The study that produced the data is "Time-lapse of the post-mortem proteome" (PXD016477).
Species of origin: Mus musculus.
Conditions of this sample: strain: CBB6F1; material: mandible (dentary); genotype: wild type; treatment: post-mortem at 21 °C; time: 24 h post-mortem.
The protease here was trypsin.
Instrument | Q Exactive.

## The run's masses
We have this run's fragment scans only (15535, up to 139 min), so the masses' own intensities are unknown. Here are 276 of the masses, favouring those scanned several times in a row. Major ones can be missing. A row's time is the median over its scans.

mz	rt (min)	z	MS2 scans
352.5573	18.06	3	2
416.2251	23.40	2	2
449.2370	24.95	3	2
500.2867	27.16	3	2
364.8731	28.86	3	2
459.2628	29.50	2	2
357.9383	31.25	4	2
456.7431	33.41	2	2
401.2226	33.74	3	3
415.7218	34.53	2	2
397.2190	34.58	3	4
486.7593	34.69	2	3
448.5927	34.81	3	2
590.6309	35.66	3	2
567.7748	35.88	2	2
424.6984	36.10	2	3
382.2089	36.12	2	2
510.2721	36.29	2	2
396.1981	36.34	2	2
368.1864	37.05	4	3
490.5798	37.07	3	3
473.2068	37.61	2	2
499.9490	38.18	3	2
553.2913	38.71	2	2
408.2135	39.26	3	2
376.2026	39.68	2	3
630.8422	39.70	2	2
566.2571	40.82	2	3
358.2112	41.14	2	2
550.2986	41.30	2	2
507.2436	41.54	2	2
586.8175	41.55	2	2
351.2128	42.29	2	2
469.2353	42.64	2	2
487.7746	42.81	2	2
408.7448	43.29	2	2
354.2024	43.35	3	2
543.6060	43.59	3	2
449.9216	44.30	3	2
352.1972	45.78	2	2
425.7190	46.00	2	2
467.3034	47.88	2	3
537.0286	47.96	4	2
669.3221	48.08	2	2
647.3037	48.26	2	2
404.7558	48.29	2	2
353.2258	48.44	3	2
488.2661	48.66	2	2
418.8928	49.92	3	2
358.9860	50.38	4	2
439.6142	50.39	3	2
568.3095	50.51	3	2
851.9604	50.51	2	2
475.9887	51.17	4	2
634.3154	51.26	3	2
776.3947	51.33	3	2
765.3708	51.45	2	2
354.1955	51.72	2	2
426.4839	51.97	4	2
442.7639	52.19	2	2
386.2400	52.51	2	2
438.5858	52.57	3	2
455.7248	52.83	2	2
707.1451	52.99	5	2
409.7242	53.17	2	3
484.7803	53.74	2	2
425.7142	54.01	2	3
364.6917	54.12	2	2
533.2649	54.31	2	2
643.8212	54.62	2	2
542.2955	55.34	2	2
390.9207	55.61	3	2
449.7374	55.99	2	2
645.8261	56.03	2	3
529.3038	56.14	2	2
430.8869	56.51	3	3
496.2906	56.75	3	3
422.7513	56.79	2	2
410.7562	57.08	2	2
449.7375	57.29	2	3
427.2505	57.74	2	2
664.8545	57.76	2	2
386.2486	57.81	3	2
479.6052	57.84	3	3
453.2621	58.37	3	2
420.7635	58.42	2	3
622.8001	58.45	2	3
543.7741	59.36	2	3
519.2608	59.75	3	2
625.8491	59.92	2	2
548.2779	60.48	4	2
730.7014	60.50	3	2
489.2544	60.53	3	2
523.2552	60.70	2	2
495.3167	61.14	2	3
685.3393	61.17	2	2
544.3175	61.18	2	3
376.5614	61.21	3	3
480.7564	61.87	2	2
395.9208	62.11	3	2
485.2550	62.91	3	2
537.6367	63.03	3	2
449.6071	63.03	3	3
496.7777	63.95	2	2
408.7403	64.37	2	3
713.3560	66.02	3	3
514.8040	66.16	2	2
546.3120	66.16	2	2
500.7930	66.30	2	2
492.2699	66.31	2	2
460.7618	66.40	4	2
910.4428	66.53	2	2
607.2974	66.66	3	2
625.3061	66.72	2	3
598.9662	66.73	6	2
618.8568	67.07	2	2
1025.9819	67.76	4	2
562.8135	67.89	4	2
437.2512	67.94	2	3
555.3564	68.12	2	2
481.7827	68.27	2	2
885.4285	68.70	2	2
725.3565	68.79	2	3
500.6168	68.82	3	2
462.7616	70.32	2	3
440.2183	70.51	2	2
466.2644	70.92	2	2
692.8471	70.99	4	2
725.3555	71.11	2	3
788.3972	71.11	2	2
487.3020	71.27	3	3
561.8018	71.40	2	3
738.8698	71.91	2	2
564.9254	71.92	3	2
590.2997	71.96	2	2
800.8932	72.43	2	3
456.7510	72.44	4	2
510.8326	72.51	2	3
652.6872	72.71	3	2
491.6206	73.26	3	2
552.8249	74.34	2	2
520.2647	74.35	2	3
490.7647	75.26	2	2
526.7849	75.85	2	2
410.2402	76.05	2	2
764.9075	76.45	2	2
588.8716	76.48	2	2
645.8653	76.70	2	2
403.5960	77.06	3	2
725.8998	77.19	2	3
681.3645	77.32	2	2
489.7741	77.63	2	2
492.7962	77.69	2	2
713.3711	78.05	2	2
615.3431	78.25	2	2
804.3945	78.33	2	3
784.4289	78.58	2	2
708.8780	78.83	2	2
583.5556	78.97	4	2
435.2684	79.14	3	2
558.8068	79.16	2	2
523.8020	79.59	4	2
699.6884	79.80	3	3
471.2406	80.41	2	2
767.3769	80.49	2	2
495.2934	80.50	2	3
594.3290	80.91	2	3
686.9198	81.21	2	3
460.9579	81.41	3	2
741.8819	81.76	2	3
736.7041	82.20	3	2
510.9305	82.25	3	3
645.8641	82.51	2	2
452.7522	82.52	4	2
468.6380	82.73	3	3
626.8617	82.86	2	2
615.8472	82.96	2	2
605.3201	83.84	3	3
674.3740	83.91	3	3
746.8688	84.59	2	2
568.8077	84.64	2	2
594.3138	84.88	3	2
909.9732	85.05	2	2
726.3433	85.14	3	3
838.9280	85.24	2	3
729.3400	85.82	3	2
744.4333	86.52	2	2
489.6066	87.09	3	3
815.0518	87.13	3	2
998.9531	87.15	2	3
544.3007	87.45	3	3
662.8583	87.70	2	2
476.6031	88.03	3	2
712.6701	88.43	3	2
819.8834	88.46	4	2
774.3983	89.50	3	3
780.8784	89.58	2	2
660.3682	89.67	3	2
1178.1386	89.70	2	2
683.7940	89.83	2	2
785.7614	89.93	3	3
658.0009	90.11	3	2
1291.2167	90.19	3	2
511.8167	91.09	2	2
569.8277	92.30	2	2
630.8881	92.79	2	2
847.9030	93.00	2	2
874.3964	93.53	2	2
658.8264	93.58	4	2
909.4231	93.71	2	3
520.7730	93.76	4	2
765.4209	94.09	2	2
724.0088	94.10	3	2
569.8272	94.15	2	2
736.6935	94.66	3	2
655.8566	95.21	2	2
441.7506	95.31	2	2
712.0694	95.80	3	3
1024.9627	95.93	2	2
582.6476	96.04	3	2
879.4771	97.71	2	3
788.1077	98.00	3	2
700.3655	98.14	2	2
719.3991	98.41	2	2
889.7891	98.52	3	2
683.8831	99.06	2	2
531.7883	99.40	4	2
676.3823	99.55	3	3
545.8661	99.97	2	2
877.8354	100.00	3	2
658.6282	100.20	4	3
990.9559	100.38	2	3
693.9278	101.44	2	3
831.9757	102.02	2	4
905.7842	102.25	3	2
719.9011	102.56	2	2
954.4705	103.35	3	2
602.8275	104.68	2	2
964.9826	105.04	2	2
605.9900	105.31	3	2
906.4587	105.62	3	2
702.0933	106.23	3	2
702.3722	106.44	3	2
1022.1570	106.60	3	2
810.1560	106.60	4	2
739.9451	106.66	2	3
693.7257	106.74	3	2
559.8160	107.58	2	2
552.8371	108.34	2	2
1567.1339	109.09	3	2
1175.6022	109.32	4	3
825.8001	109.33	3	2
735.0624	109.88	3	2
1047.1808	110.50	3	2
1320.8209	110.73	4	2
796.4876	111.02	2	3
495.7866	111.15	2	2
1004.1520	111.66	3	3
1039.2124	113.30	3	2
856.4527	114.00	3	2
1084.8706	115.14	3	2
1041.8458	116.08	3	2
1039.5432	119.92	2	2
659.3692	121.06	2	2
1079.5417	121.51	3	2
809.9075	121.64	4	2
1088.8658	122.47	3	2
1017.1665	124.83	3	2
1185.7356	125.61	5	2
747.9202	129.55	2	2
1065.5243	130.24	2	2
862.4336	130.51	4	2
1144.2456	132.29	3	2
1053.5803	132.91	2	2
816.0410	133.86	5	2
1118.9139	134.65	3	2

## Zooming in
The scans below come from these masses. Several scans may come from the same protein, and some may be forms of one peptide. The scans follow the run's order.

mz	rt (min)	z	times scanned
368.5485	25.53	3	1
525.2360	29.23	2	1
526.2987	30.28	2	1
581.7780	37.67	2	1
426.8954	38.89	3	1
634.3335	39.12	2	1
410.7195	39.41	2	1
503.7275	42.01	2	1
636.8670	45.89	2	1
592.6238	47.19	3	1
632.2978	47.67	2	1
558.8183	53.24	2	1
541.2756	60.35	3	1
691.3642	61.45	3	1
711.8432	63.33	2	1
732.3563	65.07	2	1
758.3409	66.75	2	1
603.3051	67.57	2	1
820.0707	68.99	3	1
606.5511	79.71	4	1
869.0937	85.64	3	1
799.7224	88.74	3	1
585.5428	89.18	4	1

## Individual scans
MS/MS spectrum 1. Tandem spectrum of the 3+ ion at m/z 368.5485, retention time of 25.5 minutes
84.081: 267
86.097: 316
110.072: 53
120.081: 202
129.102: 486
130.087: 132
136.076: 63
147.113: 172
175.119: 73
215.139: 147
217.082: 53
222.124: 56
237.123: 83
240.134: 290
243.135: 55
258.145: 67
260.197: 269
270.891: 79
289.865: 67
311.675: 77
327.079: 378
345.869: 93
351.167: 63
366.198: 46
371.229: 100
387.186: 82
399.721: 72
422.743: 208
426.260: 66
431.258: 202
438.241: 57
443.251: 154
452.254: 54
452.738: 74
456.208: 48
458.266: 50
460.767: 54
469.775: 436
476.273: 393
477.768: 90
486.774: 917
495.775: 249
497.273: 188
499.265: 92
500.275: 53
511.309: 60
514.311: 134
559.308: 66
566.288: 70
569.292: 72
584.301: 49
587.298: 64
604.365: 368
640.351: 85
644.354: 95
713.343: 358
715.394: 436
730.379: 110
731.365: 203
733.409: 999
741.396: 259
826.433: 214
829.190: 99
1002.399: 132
Peak identities: 147.113 y1 +K, 260.197 y2 +L, 476.273 y4 +SE, 604.365 y5 +K, 733.409 y6 +E, 431.258 y7++ +K, 495.775 y8++ +E, 243.135 b2 +LE, 371.229 b3 +K, 500.275 b4 +E, 715.394 b6 +KS, 129.102 y1-H2O, 130.087 y1-NH3, 458.266 y4-H2O, 422.743 y7-NH3++, 486.774 y8-H2O++, 826.433 b7-H2O, 215.139 a2, 217.082 internal-SE, 240.134 internal-EK-H2O, 258.145 internal-EK, 387.186 internal-EKE, 84.081 imm. K-NH3, 86.097 imm. L/I
Best hit: LEKEKSELK
Chance of being right: 0.99

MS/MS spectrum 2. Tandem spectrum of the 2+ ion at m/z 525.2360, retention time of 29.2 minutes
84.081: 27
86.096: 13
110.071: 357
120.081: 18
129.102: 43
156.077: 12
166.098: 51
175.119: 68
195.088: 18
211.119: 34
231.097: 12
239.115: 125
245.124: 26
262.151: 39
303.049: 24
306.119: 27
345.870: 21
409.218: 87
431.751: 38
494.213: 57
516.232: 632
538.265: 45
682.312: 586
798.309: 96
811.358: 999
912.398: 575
Peak identities: 175.119 y1 +R, 262.151 y2 +S, 409.218 y3 +F, 538.265 y4 +E, 682.312 y6 +SG, 811.358 y7 +E, 912.398 y8 +T, 239.115 b2 +HT, 245.124 y2-NH3, 211.119 a2, 516.232 prec-H2O++, 231.097 internal-TE, 110.071 imm. H, 120.081 imm. F
Best hit: HTESGEFSR
Chance of being right: 0.99

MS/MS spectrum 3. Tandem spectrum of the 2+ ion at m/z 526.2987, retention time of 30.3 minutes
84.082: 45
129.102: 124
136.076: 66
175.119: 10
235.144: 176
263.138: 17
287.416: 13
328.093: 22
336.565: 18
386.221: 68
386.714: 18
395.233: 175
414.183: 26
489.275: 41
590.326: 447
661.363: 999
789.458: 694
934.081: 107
Peak identities: 175.119 y1 +R, 489.275 y4 +VQS, 590.326 y5 +T, 661.363 y6 +A, 789.458 y7 +K, 395.233 y7++, 263.138 b2 +YV, 235.144 a2, 84.082 imm. K-NH3, 136.076 imm. Y
Best hit: YVKATVQSR
Chance of being right: 0.99

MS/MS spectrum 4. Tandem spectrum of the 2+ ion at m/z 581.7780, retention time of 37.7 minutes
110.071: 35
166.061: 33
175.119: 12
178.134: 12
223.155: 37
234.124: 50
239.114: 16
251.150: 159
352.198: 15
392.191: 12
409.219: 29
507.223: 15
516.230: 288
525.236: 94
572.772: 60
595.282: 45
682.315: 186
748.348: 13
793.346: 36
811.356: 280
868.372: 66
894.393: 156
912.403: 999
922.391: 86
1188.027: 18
Relative to scan 2, this peptide measures about 113.08 Da heavier. Shared peaks include that scan's y1, y3, y6, y7 and y8. Moved by the same mass: that scan's b2 to 352.198 (b3 here).
Peak identities: 175.119 y1 +R, 409.219 y3 +FS, 595.282 y5 +GE, 682.315 y6 +S, 811.356 y7 +E, 912.403 y8 +T, 525.236 y9++ +H, 251.150 b2 +LH, 352.198 b3 +T, 392.191 y3-NH3, 793.346 y7-H2O, 894.393 y8-H2O, 516.230 y9-H2O++, 223.155 a2, 572.772 prec-H2O++, 239.114 internal-HT, 110.071 imm. H
Best hit: LHTESGEFSR
Chance of being right: 0.99

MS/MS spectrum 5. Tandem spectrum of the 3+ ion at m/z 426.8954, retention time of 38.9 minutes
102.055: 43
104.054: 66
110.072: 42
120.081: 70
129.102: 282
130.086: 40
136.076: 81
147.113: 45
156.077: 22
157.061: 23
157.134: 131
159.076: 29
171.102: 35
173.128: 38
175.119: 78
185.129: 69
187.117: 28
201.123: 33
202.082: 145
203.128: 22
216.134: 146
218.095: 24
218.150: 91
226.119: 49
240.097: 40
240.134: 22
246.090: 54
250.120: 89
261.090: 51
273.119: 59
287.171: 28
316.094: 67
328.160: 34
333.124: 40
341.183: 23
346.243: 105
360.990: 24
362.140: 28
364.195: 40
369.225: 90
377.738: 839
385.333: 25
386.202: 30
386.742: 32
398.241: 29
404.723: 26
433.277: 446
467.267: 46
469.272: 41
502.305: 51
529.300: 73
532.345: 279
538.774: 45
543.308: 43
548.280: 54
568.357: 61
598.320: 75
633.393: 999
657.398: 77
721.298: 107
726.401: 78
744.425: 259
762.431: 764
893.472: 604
Peak identities: 147.113 y1 +K, 218.150 y2 +A, 346.243 y3 +K, 433.277 y4 +S, 532.345 y5 +V, 633.393 y6 +T, 762.431 y7 +E, 893.472 y8 +M, 185.129 b2 +LA, 386.202 b4 +SN, 129.102 y1-H2O, 130.086 y1-NH3, 201.123 y2-NH3, 744.425 y7-H2O, 538.774 y10-H2O++, 157.134 a2, 159.076 internal-AS, 202.082 internal-SN, 216.134 internal-SK, 218.095 internal-NM-CO, 246.090 internal-NM, 261.090 internal-ME, 273.119 internal-ASN, 287.171 internal-SKA, 333.124 internal-SNM, 362.140 internal-MET, 102.055 imm. E, 104.054 imm. M
Best hit: LASNMETVSKAK
Chance of being right: 0.99

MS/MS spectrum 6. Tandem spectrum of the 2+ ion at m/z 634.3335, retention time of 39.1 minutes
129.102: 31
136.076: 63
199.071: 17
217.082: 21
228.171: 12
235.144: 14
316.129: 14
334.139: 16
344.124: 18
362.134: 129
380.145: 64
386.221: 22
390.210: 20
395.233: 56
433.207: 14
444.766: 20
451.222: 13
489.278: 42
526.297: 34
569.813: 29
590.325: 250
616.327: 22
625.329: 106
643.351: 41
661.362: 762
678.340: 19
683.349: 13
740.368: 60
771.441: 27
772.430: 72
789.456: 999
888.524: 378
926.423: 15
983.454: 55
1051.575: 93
Compared with scan 3, the neutral mass is about 216.07 Da heavier. Recurring here: that scan's y4, y5, y6, y7 and y7++.
Peak identities: 390.210 y3 +QSR, 489.278 y4 +V, 590.325 y5 +T, 661.362 y6 +A, 789.456 y7 +K, 395.233 y7++, 888.524 y8 +V, 444.766 y8++, 526.297 y9++ +Y, 569.813 y10++ +S, 217.082 b2 +ES, 380.145 b3 +Y, 678.340 b6 +VKA, 643.351 y6-H2O, 771.441 y7-H2O, 772.430 y7-NH3, 199.071 b2-H2O, 362.134 b3-H2O, 625.329 prec-H2O++, 228.171 internal-VK, 136.076 imm. Y
Best hit: ESYVKATVQSR
Chance of being right: 0.99

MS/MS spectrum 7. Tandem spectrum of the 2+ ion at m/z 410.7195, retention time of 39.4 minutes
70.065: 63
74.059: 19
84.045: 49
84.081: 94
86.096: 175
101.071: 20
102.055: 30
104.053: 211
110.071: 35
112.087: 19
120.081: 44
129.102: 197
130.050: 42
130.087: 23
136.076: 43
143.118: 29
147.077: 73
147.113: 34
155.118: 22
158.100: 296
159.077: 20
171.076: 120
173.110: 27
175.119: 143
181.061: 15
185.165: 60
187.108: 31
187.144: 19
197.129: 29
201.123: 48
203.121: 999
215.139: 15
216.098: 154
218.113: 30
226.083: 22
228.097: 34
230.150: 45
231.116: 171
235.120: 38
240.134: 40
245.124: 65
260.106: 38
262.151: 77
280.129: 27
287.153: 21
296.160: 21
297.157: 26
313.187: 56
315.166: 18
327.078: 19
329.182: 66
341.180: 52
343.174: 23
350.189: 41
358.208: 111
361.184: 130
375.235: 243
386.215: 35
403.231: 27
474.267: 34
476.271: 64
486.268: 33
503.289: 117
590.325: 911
Peak identities: 175.119 y1 +R, 262.151 y2 +S, 375.235 y3 +L, 503.289 y4 +Q, 590.325 y5 +S, 231.116 b2 +MV, 245.124 y2-NH3, 358.208 y3-NH3, 486.268 y4-NH3, 287.153 y5-NH3++, 203.121 a2, 187.108 internal-VS, 201.123 internal-LS, 216.098 internal-SQ, 297.157 internal-VSQ-H2O, 315.166 internal-VSQ, 329.182 internal-SQL, 84.045 imm. Q-NH3, 86.096 imm. L/I, 101.071 imm. Q, 104.053 imm. M, 112.087 imm. R-NH3
Best hit: MVSQLSR
Chance of being right: 0.98

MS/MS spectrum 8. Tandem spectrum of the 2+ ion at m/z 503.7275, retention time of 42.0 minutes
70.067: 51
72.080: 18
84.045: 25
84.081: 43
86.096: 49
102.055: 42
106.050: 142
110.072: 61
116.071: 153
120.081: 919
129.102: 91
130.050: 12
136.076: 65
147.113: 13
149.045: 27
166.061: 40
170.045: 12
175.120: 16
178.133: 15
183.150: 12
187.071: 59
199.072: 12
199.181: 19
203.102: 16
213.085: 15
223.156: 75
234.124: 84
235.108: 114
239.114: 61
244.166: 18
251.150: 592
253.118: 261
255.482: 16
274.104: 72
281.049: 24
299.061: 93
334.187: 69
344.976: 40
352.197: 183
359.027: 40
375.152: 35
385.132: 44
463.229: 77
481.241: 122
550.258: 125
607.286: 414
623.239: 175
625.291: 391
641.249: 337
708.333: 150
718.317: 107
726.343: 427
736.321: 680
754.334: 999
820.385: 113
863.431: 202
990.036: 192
Relative to scan 4, the neutral mass is about 156.10 Da lighter. The peaks in common include that scan's b2 and b3. Shifted by that mass: that scan's y3 to 253.118 (y2 here).
Peak identities: 106.050 y1 +S, 253.118 y2 +F, 251.150 b2 +LH, 352.197 b3 +T, 481.241 b4 +E, 625.291 b6 +SG, 754.334 b7 +E, 235.108 y2-H2O, 334.187 b3-H2O, 463.229 b4-H2O, 550.258 b5-H2O, 607.286 b6-H2O, 736.321 b7-H2O, 223.156 a2, 726.343 a7, 187.071 internal-GE, 239.114 internal-HT, 274.104 internal-ESG, 375.152 internal-TESG, 84.045 imm. E-H2O, 86.096 imm. L/I, 102.055 imm. E, 110.072 imm. H, 120.081 imm. F
Best hit: LHTESGEFS
Chance of being right: 0.99

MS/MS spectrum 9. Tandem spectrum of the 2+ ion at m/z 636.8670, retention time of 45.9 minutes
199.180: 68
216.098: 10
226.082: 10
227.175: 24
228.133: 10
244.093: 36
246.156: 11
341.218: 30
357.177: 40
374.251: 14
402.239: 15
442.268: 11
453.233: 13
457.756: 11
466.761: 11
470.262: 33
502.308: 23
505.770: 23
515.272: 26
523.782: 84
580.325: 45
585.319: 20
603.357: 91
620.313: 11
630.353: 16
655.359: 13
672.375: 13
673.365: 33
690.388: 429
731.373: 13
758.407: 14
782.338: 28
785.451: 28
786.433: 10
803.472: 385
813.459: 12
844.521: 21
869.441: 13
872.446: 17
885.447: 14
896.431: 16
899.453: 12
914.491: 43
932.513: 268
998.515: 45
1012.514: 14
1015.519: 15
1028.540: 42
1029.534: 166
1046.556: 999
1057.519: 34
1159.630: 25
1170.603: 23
Peak identities: 246.156 y2 +AR, 374.251 y3 +K, 502.308 y4 +Q, 603.357 y5 +T, 690.388 y6 +S, 803.472 y7 +L, 402.239 y7++, 932.513 y8 +E, 466.761 y8++, 1046.556 y9 +N, 523.782 y9++, 1159.630 y10 +I, 580.325 y10++, 227.175 b2 +LI, 341.218 b3 +N, 470.262 b4 +E, 672.375 y6-H2O, 673.365 y6-NH3, 457.756 y8-H2O++, 1028.540 y9-H2O, 1029.534 y9-NH3, 515.272 y9-NH3++, 453.233 b4-NH3, 199.180 a2, 442.268 a4, 216.098 internal-NE-CO, 226.082 internal-NE-H2O, 228.133 internal-IN, 244.093 internal-NE, 357.177 internal-INE
Best hit: LINELSTQKAR
Chance of being right: 0.99

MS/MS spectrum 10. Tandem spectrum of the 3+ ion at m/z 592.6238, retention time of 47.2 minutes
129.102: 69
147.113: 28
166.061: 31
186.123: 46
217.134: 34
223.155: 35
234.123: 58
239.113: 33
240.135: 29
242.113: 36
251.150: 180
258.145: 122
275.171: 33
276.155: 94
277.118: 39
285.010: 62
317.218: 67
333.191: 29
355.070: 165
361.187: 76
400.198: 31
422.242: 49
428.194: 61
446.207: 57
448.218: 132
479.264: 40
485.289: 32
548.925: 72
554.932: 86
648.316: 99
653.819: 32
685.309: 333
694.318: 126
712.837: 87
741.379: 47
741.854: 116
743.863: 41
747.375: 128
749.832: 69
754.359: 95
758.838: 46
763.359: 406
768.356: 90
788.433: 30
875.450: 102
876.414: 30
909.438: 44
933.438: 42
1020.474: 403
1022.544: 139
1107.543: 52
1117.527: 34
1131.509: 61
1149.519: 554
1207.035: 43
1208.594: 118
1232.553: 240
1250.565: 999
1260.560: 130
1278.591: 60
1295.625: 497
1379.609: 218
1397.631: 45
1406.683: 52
Against scan 4, the neutral mass is about 613.31 Da heavier. The peaks in common include that scan's b2. Moved by the same mass: scan 4's y1 to 788.433 (y6 here), y5 to 1208.594 (y10 here), y6 to 1295.625 (y11 here).
Peak identities: 147.113 y1 +K, 276.155 y2 +E, 788.433 y6, 875.450 y7 +S, 1208.594 y10 +GEF, 1295.625 y11 +S, 648.316 y11++, 712.837 y12++ +E, 763.359 y13++ +T, 554.932 y14+++ +H, 251.150 b2 +LH, 129.102 y1-H2O, 258.145 y2-H2O, 1278.591 y11-NH3, 754.359 y13-H2O++, 741.854 b13-H2O++, 223.155 a2
Best hit: LHTESGEFSRQLDEK
Chance of being right: 0.99

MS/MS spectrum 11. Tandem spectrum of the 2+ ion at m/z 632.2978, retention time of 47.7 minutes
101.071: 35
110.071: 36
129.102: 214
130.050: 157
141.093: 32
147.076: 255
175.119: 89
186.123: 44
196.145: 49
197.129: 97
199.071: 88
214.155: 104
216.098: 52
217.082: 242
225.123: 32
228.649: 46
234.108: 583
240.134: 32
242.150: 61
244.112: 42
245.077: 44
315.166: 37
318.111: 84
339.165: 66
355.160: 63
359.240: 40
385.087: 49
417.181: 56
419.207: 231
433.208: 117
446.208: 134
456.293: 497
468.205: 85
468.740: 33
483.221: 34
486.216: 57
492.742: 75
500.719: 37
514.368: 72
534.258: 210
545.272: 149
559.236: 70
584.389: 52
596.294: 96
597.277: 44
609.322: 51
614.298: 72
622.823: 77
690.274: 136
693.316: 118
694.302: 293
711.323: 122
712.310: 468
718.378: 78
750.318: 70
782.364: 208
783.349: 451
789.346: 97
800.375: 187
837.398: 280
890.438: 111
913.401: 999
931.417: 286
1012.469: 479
Peak identities: 147.076 y1 +Q, 234.108 y2 +S, 242.150 b2 +QL, 486.216 b4 +DE, 800.375 b7 +KDA, 931.417 b8 +M, 130.050 y1-NH3, 216.098 y2-H2O, 217.082 y2-NH3, 315.166 y3-H2O, 446.208 y4-H2O, 225.123 b2-NH3, 339.165 b3-H2O, 468.205 b4-H2O, 711.323 b6-H2O, 712.310 b6-NH3, 782.364 b7-H2O, 783.349 b7-NH3, 913.401 b8-H2O, 1012.469 b9-H2O, 101.071 a1, 214.155 a2, 245.077 internal-DE, 318.111 internal-DAM, 417.181 internal-DAMV
Best hit: QLDEKDAMVSQ
Chance of being right: 0.99

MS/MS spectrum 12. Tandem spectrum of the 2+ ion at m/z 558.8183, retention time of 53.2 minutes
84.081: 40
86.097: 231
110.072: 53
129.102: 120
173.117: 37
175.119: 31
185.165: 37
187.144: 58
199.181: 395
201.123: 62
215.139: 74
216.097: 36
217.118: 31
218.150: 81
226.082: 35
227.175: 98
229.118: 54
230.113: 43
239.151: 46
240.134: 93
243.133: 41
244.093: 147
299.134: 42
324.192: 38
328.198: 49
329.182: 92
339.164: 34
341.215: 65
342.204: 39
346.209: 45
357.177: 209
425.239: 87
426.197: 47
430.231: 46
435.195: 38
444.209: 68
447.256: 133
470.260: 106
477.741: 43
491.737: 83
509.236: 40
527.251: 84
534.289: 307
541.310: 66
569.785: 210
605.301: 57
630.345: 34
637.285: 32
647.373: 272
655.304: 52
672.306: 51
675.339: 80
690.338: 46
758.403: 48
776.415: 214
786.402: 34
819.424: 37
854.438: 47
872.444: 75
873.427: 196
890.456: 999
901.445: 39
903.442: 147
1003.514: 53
Against scan 9, this peptide measures about 156.10 Da lighter. The peaks in common include that scan's b2, b3 and b4. Moved by the same mass: scan 9's y3 to 218.150 (y2 here), y4 to 346.209 (y3 here), y5 to 447.256 (y4 here), y6 to 534.289 (y5 here), y7 to 647.373 (y6 here).
Peak identities: 218.150 y2 +KA, 346.209 y3 +Q, 447.256 y4 +T, 534.289 y5 +S, 647.373 y6 +L, 324.192 y6++, 776.415 y7 +E, 890.456 y8 +N, 227.175 b2 +LI, 341.215 b3 +N, 470.260 b4 +E, 201.123 y2-NH3, 328.198 y3-H2O, 329.182 y3-NH3, 430.231 y4-NH3, 630.345 y6-NH3, 758.403 y7-H2O, 872.444 y8-H2O, 873.427 y8-NH3, 199.181 a2, 215.139 internal-EL-CO, 216.097 internal-NE-CO, 226.082 internal-NE-H2O, 230.113 internal-TQ, 243.133 internal-EL, 244.093 internal-NE, 339.164 internal-INE-H2O, 357.177 internal-INE, 444.209 internal-NELS, 84.081 imm. K-NH3, 86.097 imm. L/I
Best hit: LINELSTQKA
Chance of being right: 0.99

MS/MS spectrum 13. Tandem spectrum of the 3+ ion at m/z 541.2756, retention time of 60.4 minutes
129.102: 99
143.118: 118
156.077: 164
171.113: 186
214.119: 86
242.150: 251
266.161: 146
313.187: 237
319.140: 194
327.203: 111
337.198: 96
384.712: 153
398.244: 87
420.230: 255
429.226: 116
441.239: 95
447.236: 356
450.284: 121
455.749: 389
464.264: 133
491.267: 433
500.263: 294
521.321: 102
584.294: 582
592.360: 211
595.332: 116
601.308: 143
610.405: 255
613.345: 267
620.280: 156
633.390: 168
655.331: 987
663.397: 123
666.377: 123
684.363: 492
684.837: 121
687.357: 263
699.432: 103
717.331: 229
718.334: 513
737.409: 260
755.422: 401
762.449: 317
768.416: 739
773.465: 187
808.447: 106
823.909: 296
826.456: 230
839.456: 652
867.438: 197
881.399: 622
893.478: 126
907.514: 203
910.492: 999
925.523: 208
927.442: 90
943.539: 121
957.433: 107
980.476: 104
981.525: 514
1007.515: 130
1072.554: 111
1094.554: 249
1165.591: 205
Peak identities: 633.390 y6, 762.449 y7 +E, 893.478 y8 +M, 447.236 y8++, 1007.515 y9 +N, 1094.554 y10 +S, 1165.591 y11 +A, 129.102 y1-H2O
Best hit: IDDLASNMETVSKAK
Chance of being right: 0.80
Could also be: something unlisted (confidence 0.20)

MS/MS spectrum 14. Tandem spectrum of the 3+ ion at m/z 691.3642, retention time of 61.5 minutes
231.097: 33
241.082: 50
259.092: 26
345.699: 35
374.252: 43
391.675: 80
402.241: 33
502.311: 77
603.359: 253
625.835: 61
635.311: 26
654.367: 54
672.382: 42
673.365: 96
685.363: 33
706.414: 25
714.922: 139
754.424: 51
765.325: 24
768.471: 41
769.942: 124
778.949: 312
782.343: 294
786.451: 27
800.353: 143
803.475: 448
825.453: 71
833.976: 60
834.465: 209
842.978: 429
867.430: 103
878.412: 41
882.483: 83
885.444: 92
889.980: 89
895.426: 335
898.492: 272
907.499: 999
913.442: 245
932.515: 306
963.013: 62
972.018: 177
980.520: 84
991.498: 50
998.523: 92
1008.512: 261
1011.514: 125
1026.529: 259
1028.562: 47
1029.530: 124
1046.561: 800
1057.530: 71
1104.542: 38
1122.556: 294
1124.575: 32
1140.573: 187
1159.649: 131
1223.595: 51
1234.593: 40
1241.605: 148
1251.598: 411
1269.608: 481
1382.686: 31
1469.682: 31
Compared with scan 9, this peptide measures about 799.35 Da heavier. The peaks in common include that scan's y3, y4, y5, y7, y7++, y8, y9 and y10. Shifted by that mass: that scan's b2 to 1026.529 (b8 here), b3 to 1140.573 (b9 here), b4 to 1269.608 (b10 here).
Peak identities: 374.252 y3 +KAR, 502.311 y4 +Q, 603.359 y5 +T, 345.699 y6++ +S, 803.475 y7 +L, 402.241 y7++, 932.515 y8 +E, 1046.561 y9 +N, 1159.649 y10 +I, 714.922 y12++ +RL, 778.949 y13++ +Q, 842.978 y14++ +Q, 907.499 y15++ +E, 972.018 y16++ +E, 259.092 b2 +EE, 800.353 b6, 913.442 b7 +L, 1026.529 b8 +I, 1140.573 b9 +N, 1269.608 b10 +E, 635.311 b10++, 1382.686 b11 +L, 672.382 y6-H2O, 673.365 y6-NH3, 786.451 y7-NH3, 1028.562 y9-H2O, 1029.530 y9-NH3, 706.414 y12-NH3++, 769.942 y13-H2O++, 833.976 y14-H2O++, 834.465 y14-NH3++, 898.492 y15-H2O++, 963.013 y16-H2O++, 241.082 b2-H2O, 782.343 b6-H2O, 391.675 b6-H2O++, 895.426 b7-H2O, 1008.512 b8-H2O, 1122.556 b9-H2O, 1251.598 b10-H2O, 231.097 a2, 885.444 a7, 998.523 a8, 685.363 prec-H2O+++
Best hit: EEEQQRLINELSTQKAR
Chance of being right: 0.99

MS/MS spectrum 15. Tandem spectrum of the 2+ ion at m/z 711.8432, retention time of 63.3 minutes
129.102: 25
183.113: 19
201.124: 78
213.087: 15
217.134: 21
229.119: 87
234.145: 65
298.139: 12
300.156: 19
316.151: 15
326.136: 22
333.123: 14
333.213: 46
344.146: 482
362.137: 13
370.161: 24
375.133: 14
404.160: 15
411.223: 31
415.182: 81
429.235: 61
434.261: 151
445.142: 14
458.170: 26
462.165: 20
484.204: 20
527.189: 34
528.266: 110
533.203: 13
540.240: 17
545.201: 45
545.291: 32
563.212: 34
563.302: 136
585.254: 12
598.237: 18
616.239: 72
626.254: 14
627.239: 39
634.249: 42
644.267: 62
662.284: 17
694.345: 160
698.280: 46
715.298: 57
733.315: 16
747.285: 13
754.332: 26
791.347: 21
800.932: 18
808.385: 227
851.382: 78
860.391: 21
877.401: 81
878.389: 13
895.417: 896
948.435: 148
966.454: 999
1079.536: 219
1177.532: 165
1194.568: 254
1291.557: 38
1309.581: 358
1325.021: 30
Peak identities: 234.145 y2 +SK, 333.213 y3 +V, 434.261 y4 +T, 563.302 y5 +E, 694.345 y6 +M, 808.385 y7 +N, 895.417 y8 +S, 966.454 y9 +A, 1079.536 y10 +L, 1194.568 y11 +D, 229.119 b2 +ID, 344.146 b3 +D, 528.266 b5 +LA, 129.102 y1-H2O, 545.291 y5-H2O, 877.401 y8-H2O, 878.389 y8-NH3, 1177.532 y11-NH3, 326.136 b3-H2O, 201.124 a2, 316.151 a3, 300.156 internal-DLA, 333.123 internal-SNM, 362.137 internal-MET, 375.133 internal-NME, 404.160 internal-ASNM, 415.182 internal-DDLA, 462.165 internal-SNME
Best hit: IDDLASNMETVSK
Chance of being right: 0.99

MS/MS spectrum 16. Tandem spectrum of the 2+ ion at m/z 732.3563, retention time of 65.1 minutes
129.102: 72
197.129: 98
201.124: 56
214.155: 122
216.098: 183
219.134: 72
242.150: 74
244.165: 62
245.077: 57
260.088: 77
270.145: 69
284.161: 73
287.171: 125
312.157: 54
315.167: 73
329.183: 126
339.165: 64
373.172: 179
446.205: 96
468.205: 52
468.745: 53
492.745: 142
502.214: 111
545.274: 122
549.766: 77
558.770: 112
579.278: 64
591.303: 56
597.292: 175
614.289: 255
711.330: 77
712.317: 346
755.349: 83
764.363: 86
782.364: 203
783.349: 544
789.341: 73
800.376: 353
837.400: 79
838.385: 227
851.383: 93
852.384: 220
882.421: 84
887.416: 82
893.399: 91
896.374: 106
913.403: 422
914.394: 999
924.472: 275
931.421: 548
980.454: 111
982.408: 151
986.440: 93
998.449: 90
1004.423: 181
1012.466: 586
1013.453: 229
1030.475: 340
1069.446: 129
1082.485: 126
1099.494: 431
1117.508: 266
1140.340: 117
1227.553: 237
Relative to scan 11, this peptide measures about 200.12 Da heavier. Recurring here: that scan's b2, b7 and b8.
Peak identities: 219.134 y2 +LS, 242.150 b2 +QL, 800.376 b7, 931.421 b8 +M, 1030.475 b9 +V, 1117.508 b10 +S, 201.124 y2-H2O, 545.274 y10-H2O++, 339.165 b3-H2O, 468.205 b4-H2O, 597.292 b5-NH3, 711.330 b6-H2O, 712.317 b6-NH3, 782.364 b7-H2O, 783.349 b7-NH3, 913.403 b8-H2O, 914.394 b8-NH3, 1012.466 b9-H2O, 1013.453 b9-NH3, 1099.494 b10-H2O, 1227.553 b11-H2O, 614.289 b11-H2O++, 214.155 a2, 329.183 a3, 216.098 internal-SQ, 245.077 internal-DE, 315.167 internal-KDA, 373.172 internal-DEK, 446.205 internal-KDAM
Best hit: QLDEKDAMVSQLS
Chance of being right: 0.99

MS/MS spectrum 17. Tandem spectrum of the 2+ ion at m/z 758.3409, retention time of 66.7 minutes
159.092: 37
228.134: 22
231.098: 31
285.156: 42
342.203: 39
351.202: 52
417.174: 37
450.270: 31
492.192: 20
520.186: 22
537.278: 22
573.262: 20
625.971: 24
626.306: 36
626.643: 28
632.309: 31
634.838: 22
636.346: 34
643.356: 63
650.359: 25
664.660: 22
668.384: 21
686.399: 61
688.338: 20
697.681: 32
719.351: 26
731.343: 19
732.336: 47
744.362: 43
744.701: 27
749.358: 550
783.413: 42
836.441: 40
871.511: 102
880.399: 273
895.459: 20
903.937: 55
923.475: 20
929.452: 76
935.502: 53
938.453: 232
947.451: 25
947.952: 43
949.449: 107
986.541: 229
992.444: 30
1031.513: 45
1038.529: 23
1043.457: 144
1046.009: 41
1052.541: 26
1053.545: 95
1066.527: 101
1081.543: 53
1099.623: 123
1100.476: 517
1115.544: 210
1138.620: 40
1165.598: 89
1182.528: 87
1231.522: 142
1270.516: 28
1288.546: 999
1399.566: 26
Peak identities: 749.358 y7, 880.399 y8 +M, 1043.457 y9 +Y, 1100.476 y10 +G, 1231.522 y11 +M, 1288.546 y12 +G, 228.134 b2 +VQ, 285.156 b3 +G, 731.343 y7-H2O, 732.336 y7-NH3, 1270.516 y12-H2O, 1399.566 y13-NH3
Best hit: VQGMGYMPSASMTR
Chance of being right: 0.90

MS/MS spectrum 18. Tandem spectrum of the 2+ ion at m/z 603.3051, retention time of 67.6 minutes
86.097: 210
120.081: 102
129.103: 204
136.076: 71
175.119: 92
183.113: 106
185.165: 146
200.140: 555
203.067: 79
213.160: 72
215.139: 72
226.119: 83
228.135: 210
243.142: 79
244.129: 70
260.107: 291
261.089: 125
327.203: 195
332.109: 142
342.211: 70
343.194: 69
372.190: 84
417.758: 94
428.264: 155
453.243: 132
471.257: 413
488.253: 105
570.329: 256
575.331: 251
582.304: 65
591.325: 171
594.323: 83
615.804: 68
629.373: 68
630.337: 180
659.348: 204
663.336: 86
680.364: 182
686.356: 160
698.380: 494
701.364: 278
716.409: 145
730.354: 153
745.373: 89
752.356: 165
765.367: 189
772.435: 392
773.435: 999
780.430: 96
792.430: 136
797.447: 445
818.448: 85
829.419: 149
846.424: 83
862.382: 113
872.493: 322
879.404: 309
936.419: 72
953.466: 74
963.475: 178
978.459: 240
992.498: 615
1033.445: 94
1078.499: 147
Peak identities: 765.367 y6, 879.404 y7 +N, 978.459 y8 +V, 228.135 b2 +NL, 327.203 b3 +V, 698.380 b6 +NKE, 797.447 b7 +V, 260.107 y2-H2O, 261.089 y2-NH3, 862.382 y7-NH3, 680.364 b6-H2O, 780.430 b7-NH3, 200.140 a2, 342.211 internal-VNK, 471.257 internal-VNKE, 488.253 internal-KEVM, 86.097 imm. L/I
Best hit: NLVNKEVMQM
Chance of being right: 0.99

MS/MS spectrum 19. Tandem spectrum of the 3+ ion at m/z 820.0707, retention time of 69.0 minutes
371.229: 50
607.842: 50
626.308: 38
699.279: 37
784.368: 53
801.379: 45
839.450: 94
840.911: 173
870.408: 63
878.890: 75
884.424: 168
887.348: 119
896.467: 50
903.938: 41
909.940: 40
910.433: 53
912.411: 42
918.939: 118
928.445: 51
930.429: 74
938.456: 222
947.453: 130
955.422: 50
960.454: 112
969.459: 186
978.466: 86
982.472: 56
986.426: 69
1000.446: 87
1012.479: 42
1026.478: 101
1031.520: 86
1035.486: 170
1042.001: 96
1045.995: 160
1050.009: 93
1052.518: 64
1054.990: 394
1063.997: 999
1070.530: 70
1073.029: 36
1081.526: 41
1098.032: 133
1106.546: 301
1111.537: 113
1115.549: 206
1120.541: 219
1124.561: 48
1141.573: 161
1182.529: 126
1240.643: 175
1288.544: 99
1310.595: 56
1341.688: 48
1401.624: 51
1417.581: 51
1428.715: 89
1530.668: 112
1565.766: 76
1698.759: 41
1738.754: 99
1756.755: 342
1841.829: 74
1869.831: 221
Peak identities: 371.229 b3 +KIE, 839.450 b7, 896.467 b8 +G, 1070.530 b10 +SS, 1141.573 b11 +A, 1240.643 b12 +V, 1341.688 b13 +T, 1428.715 b14 +S, 1565.766 b15 +H, 840.911 b16++ +D, 884.424 b17++ +S, 978.466 b19++ +ST, 1035.486 b20++ +N, 1063.997 b21++ +G, 1120.541 b22++ +L, 1012.479 y10-H2O, 801.379 y17-H2O++, 1052.518 b10-H2O, 918.939 b18-H2O++, 969.459 b19-H2O++, 1026.478 b20-H2O++, 1054.990 b21-H2O++, 1111.537 b22-H2O++
Best hit: KIEPELEGSSAVTSHDSSTNGLIS
Chance of being right: 0.99

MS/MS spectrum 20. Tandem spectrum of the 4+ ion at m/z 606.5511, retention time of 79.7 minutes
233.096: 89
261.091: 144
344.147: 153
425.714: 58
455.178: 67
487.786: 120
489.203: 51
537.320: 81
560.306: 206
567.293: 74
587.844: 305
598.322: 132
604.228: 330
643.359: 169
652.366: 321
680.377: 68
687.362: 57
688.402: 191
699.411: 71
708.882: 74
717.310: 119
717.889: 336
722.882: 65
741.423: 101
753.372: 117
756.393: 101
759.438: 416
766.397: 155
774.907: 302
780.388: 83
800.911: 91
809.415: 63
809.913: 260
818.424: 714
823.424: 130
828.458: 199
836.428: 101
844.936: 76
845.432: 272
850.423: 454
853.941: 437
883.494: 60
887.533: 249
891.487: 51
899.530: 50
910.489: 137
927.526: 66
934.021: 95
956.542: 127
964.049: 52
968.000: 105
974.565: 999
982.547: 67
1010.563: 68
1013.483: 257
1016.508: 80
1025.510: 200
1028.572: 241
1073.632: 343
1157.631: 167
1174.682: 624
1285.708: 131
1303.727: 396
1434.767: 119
Peak identities: 560.306 y5, 688.402 y6 +K, 759.438 y7 +A, 887.533 y8 +K, 974.565 y9 +S, 487.786 y9++, 1073.632 y10 +V, 537.320 y10++, 1174.682 y11 +T, 587.844 y11++, 1303.727 y12 +E, 652.366 y12++, 1434.767 y13 +M, 717.889 y13++, 774.907 y14++ +N, 818.424 y15++ +S, 853.941 y16++ +A, 910.489 y17++ +L, 968.000 y18++ +D, 1025.510 y19++ +D, 261.091 b2 +ME, 489.203 b4 +ID, 604.228 b5 +D, 717.310 b6 +L, 741.423 y7-H2O, 1285.708 y12-H2O, 643.359 y12-H2O++, 708.882 y13-H2O++, 766.397 y14-NH3++, 809.415 y15-H2O++, 809.913 y15-NH3++, 844.936 y16-H2O++, 845.432 y16-NH3++, 1016.508 y19-H2O++, 233.096 a2, 344.147 internal-IDD
Best hit: MEIDDLASNMETVSKAKGNLEK
Chance of being right: 0.99

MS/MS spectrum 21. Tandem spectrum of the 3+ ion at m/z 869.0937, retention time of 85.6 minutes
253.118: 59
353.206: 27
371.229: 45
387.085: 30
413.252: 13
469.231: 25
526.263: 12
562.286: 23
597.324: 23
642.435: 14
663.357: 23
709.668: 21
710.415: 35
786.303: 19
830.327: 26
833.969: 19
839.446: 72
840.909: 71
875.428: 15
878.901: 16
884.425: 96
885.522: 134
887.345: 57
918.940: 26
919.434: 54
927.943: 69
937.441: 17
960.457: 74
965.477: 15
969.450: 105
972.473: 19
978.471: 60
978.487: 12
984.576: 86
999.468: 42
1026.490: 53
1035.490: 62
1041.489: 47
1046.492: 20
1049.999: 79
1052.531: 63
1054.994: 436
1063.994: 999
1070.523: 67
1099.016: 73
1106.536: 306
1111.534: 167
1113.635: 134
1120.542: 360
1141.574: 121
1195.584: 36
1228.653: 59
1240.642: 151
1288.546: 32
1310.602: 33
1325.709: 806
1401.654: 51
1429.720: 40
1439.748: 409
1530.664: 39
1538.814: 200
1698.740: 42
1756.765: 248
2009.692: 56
Against scan 19, this peptide measures about 147.07 Da heavier. Recurring here: scan 19's b11, b12, b16++, b17++, b19++, b20++, b21++ and b22++.
Peak identities: 253.118 y2 +SF, 371.229 b3 +KIE, 597.324 b5 +PE, 710.415 b6 +L, 839.446 b7 +E, 1070.523 b10 +GSS, 1141.574 b11 +A, 1240.642 b12 +V, 840.909 b16++, 884.425 b17++ +S, 927.943 b18++ +S, 978.471 b19++ +T, 1035.490 b20++ +N, 1063.994 b21++ +G, 1120.542 b22++ +L, 1052.531 b10-H2O, 562.286 b11-H2O++, 875.428 b17-H2O++, 918.940 b18-H2O++, 919.434 b18-NH3++, 969.450 b19-H2O++, 1026.490 b20-H2O++, 1054.994 b21-H2O++, 1111.534 b22-H2O++, 469.231 internal-IEPE
Best hit: KIEPELEGSSAVTSHDSSTNGLISF
Chance of being right: 0.99

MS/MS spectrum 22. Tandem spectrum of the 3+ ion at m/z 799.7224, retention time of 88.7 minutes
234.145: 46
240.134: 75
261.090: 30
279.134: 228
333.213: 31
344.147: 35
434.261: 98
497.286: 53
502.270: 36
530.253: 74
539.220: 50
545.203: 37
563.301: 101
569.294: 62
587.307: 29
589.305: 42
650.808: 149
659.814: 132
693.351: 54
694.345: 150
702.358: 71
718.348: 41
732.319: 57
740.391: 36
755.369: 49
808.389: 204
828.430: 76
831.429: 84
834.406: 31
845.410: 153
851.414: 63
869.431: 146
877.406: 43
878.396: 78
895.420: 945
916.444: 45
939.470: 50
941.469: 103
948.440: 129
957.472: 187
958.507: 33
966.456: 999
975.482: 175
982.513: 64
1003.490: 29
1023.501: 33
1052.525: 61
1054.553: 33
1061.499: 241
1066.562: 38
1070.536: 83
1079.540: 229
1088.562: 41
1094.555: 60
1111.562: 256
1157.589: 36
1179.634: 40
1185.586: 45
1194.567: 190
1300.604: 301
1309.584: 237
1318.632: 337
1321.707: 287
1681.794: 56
Against scan 15, this peptide measures about 974.47 Da heavier. Shared peaks include that scan's y4, y5, y6, y7, y8, y9, y10 and y11.
Peak identities: 234.145 y2 +SK, 333.213 y3 +V, 434.261 y4 +T, 563.301 y5 +E, 694.345 y6 +M, 808.389 y7 +N, 895.420 y8 +S, 966.456 y9 +A, 1079.540 y10 +L, 1194.567 y11 +D, 1309.584 y12 +D, 587.307 b5, 975.482 b8 +KME, 1088.562 b9 +I, 659.814 b11++ +DD, 877.406 y8-H2O, 878.396 y8-NH3, 948.440 y9-H2O, 1061.499 y19-H2O++, 240.134 b2-H2O, 569.294 b5-H2O, 828.430 b7-H2O, 957.472 b8-H2O, 1185.586 b10-H2O, 1300.604 b11-H2O, 650.808 b11-H2O++, 261.090 internal-ME, 344.147 internal-IDD, 502.270 internal-ELKM
Best hit: EKSELKMEIDDLASNMETVSK
Chance of being right: 0.99

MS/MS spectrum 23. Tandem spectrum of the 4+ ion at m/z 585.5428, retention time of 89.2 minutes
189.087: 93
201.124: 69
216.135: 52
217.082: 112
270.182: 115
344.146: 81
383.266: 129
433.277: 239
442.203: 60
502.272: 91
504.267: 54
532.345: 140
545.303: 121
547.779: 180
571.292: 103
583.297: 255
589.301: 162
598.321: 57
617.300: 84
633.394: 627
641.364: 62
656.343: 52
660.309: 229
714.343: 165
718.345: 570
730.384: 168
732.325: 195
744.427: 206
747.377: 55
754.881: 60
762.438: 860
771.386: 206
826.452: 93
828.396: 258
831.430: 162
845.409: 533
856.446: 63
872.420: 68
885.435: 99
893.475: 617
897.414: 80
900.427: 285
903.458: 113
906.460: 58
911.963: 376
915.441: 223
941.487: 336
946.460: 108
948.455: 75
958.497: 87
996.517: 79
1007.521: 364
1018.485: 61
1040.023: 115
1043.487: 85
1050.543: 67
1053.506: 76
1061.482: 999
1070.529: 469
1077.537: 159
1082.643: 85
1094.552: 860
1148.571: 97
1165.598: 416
Relative to scan 5, this peptide measures about 1060.48 Da heavier. The peaks in common include that scan's y4, y5, y6, y7 and y8.
Peak identities: 433.277 y4, 532.345 y5 +V, 633.394 y6 +T, 762.438 y7 +E, 893.475 y8 +M, 1007.521 y9 +N, 504.267 y9++, 1094.552 y10 +S, 547.779 y10++, 1165.598 y11 +A, 583.297 y11++, 217.082 b2 +SE, 589.301 b5 +LKM, 718.345 b6 +E, 831.430 b7 +I, 946.460 b8 +D, 1061.482 b9 +D, 201.124 y2-NH3, 744.427 y7-H2O, 1148.571 y11-NH3, 571.292 b5-H2O, 189.087 a2, 216.135 internal-SK, 344.146 internal-IDD, 502.272 internal-ELKM
Best hit: SELKMEIDDLASNMETVSKAK
Chance of being right: 0.99

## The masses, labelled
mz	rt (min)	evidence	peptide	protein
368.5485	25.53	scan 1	LEKEKSELK	Myh4 (or a close relative)
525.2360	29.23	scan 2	HTESGEFSR	Myh4
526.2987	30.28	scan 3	YVKATVQSR	Myh4
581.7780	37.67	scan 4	LHTESGEFSR	Myh4
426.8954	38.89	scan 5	LASNMETVSKAK	Myh4
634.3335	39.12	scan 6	ESYVKATVQSR	Myh4
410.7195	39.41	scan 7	MVSQLSR	Myh4
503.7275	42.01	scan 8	LHTESGEFS	Myh4
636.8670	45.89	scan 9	LINELSTQKAR	Myh4
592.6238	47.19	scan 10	LHTESGEFSRQLDEK	Myh4
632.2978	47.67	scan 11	QLDEKDAMVSQ	Myh4
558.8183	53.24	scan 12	LINELSTQKA	Myh4
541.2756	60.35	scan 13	IDDLASNMETVSKAK (uncertain)	Myh4, if the peptide is right
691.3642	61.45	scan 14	EEEQQRLINELSTQKAR	Myh4
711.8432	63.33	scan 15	IDDLASNMETVSK	Myh4
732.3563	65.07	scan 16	QLDEKDAMVSQLS	Myh4
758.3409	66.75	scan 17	VQGMGYMPSASMTR	Ndrg1
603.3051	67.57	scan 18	NLVNKEVMQM	Gpi
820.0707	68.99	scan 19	KIEPELEGSSAVTSHDSSTNGLIS	Gpi
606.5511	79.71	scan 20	MEIDDLASNMETVSKAKGNLEK	Myh4
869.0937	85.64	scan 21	KIEPELEGSSAVTSHDSSTNGLISF	Gpi
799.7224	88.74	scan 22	EKSELKMEIDDLASNMETVSK	Myh4
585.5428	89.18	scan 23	SELKMEIDDLASNMETVSKAK	Myh4

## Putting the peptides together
- Scans 1, 2, 3, 4, 5, 6, 7, 8, 9, 10, 11, 12, 14, 15, 16, 20, 22 and 23: 18 peptides of Myosin-4 (Myh4, Q5SX39). These scans cover residues 45-55, 1221-1251 and 1267-1307 of its 1939 residues. 1 of the peptides could also come from a close relative. Scan 13 may belong here too.
- Scans 18, 19 and 21: 3 peptides of Glucose-6-phosphate isomerase (Gpi, P06745). These scans cover residues 58-67 and 524-548 of its 558 residues.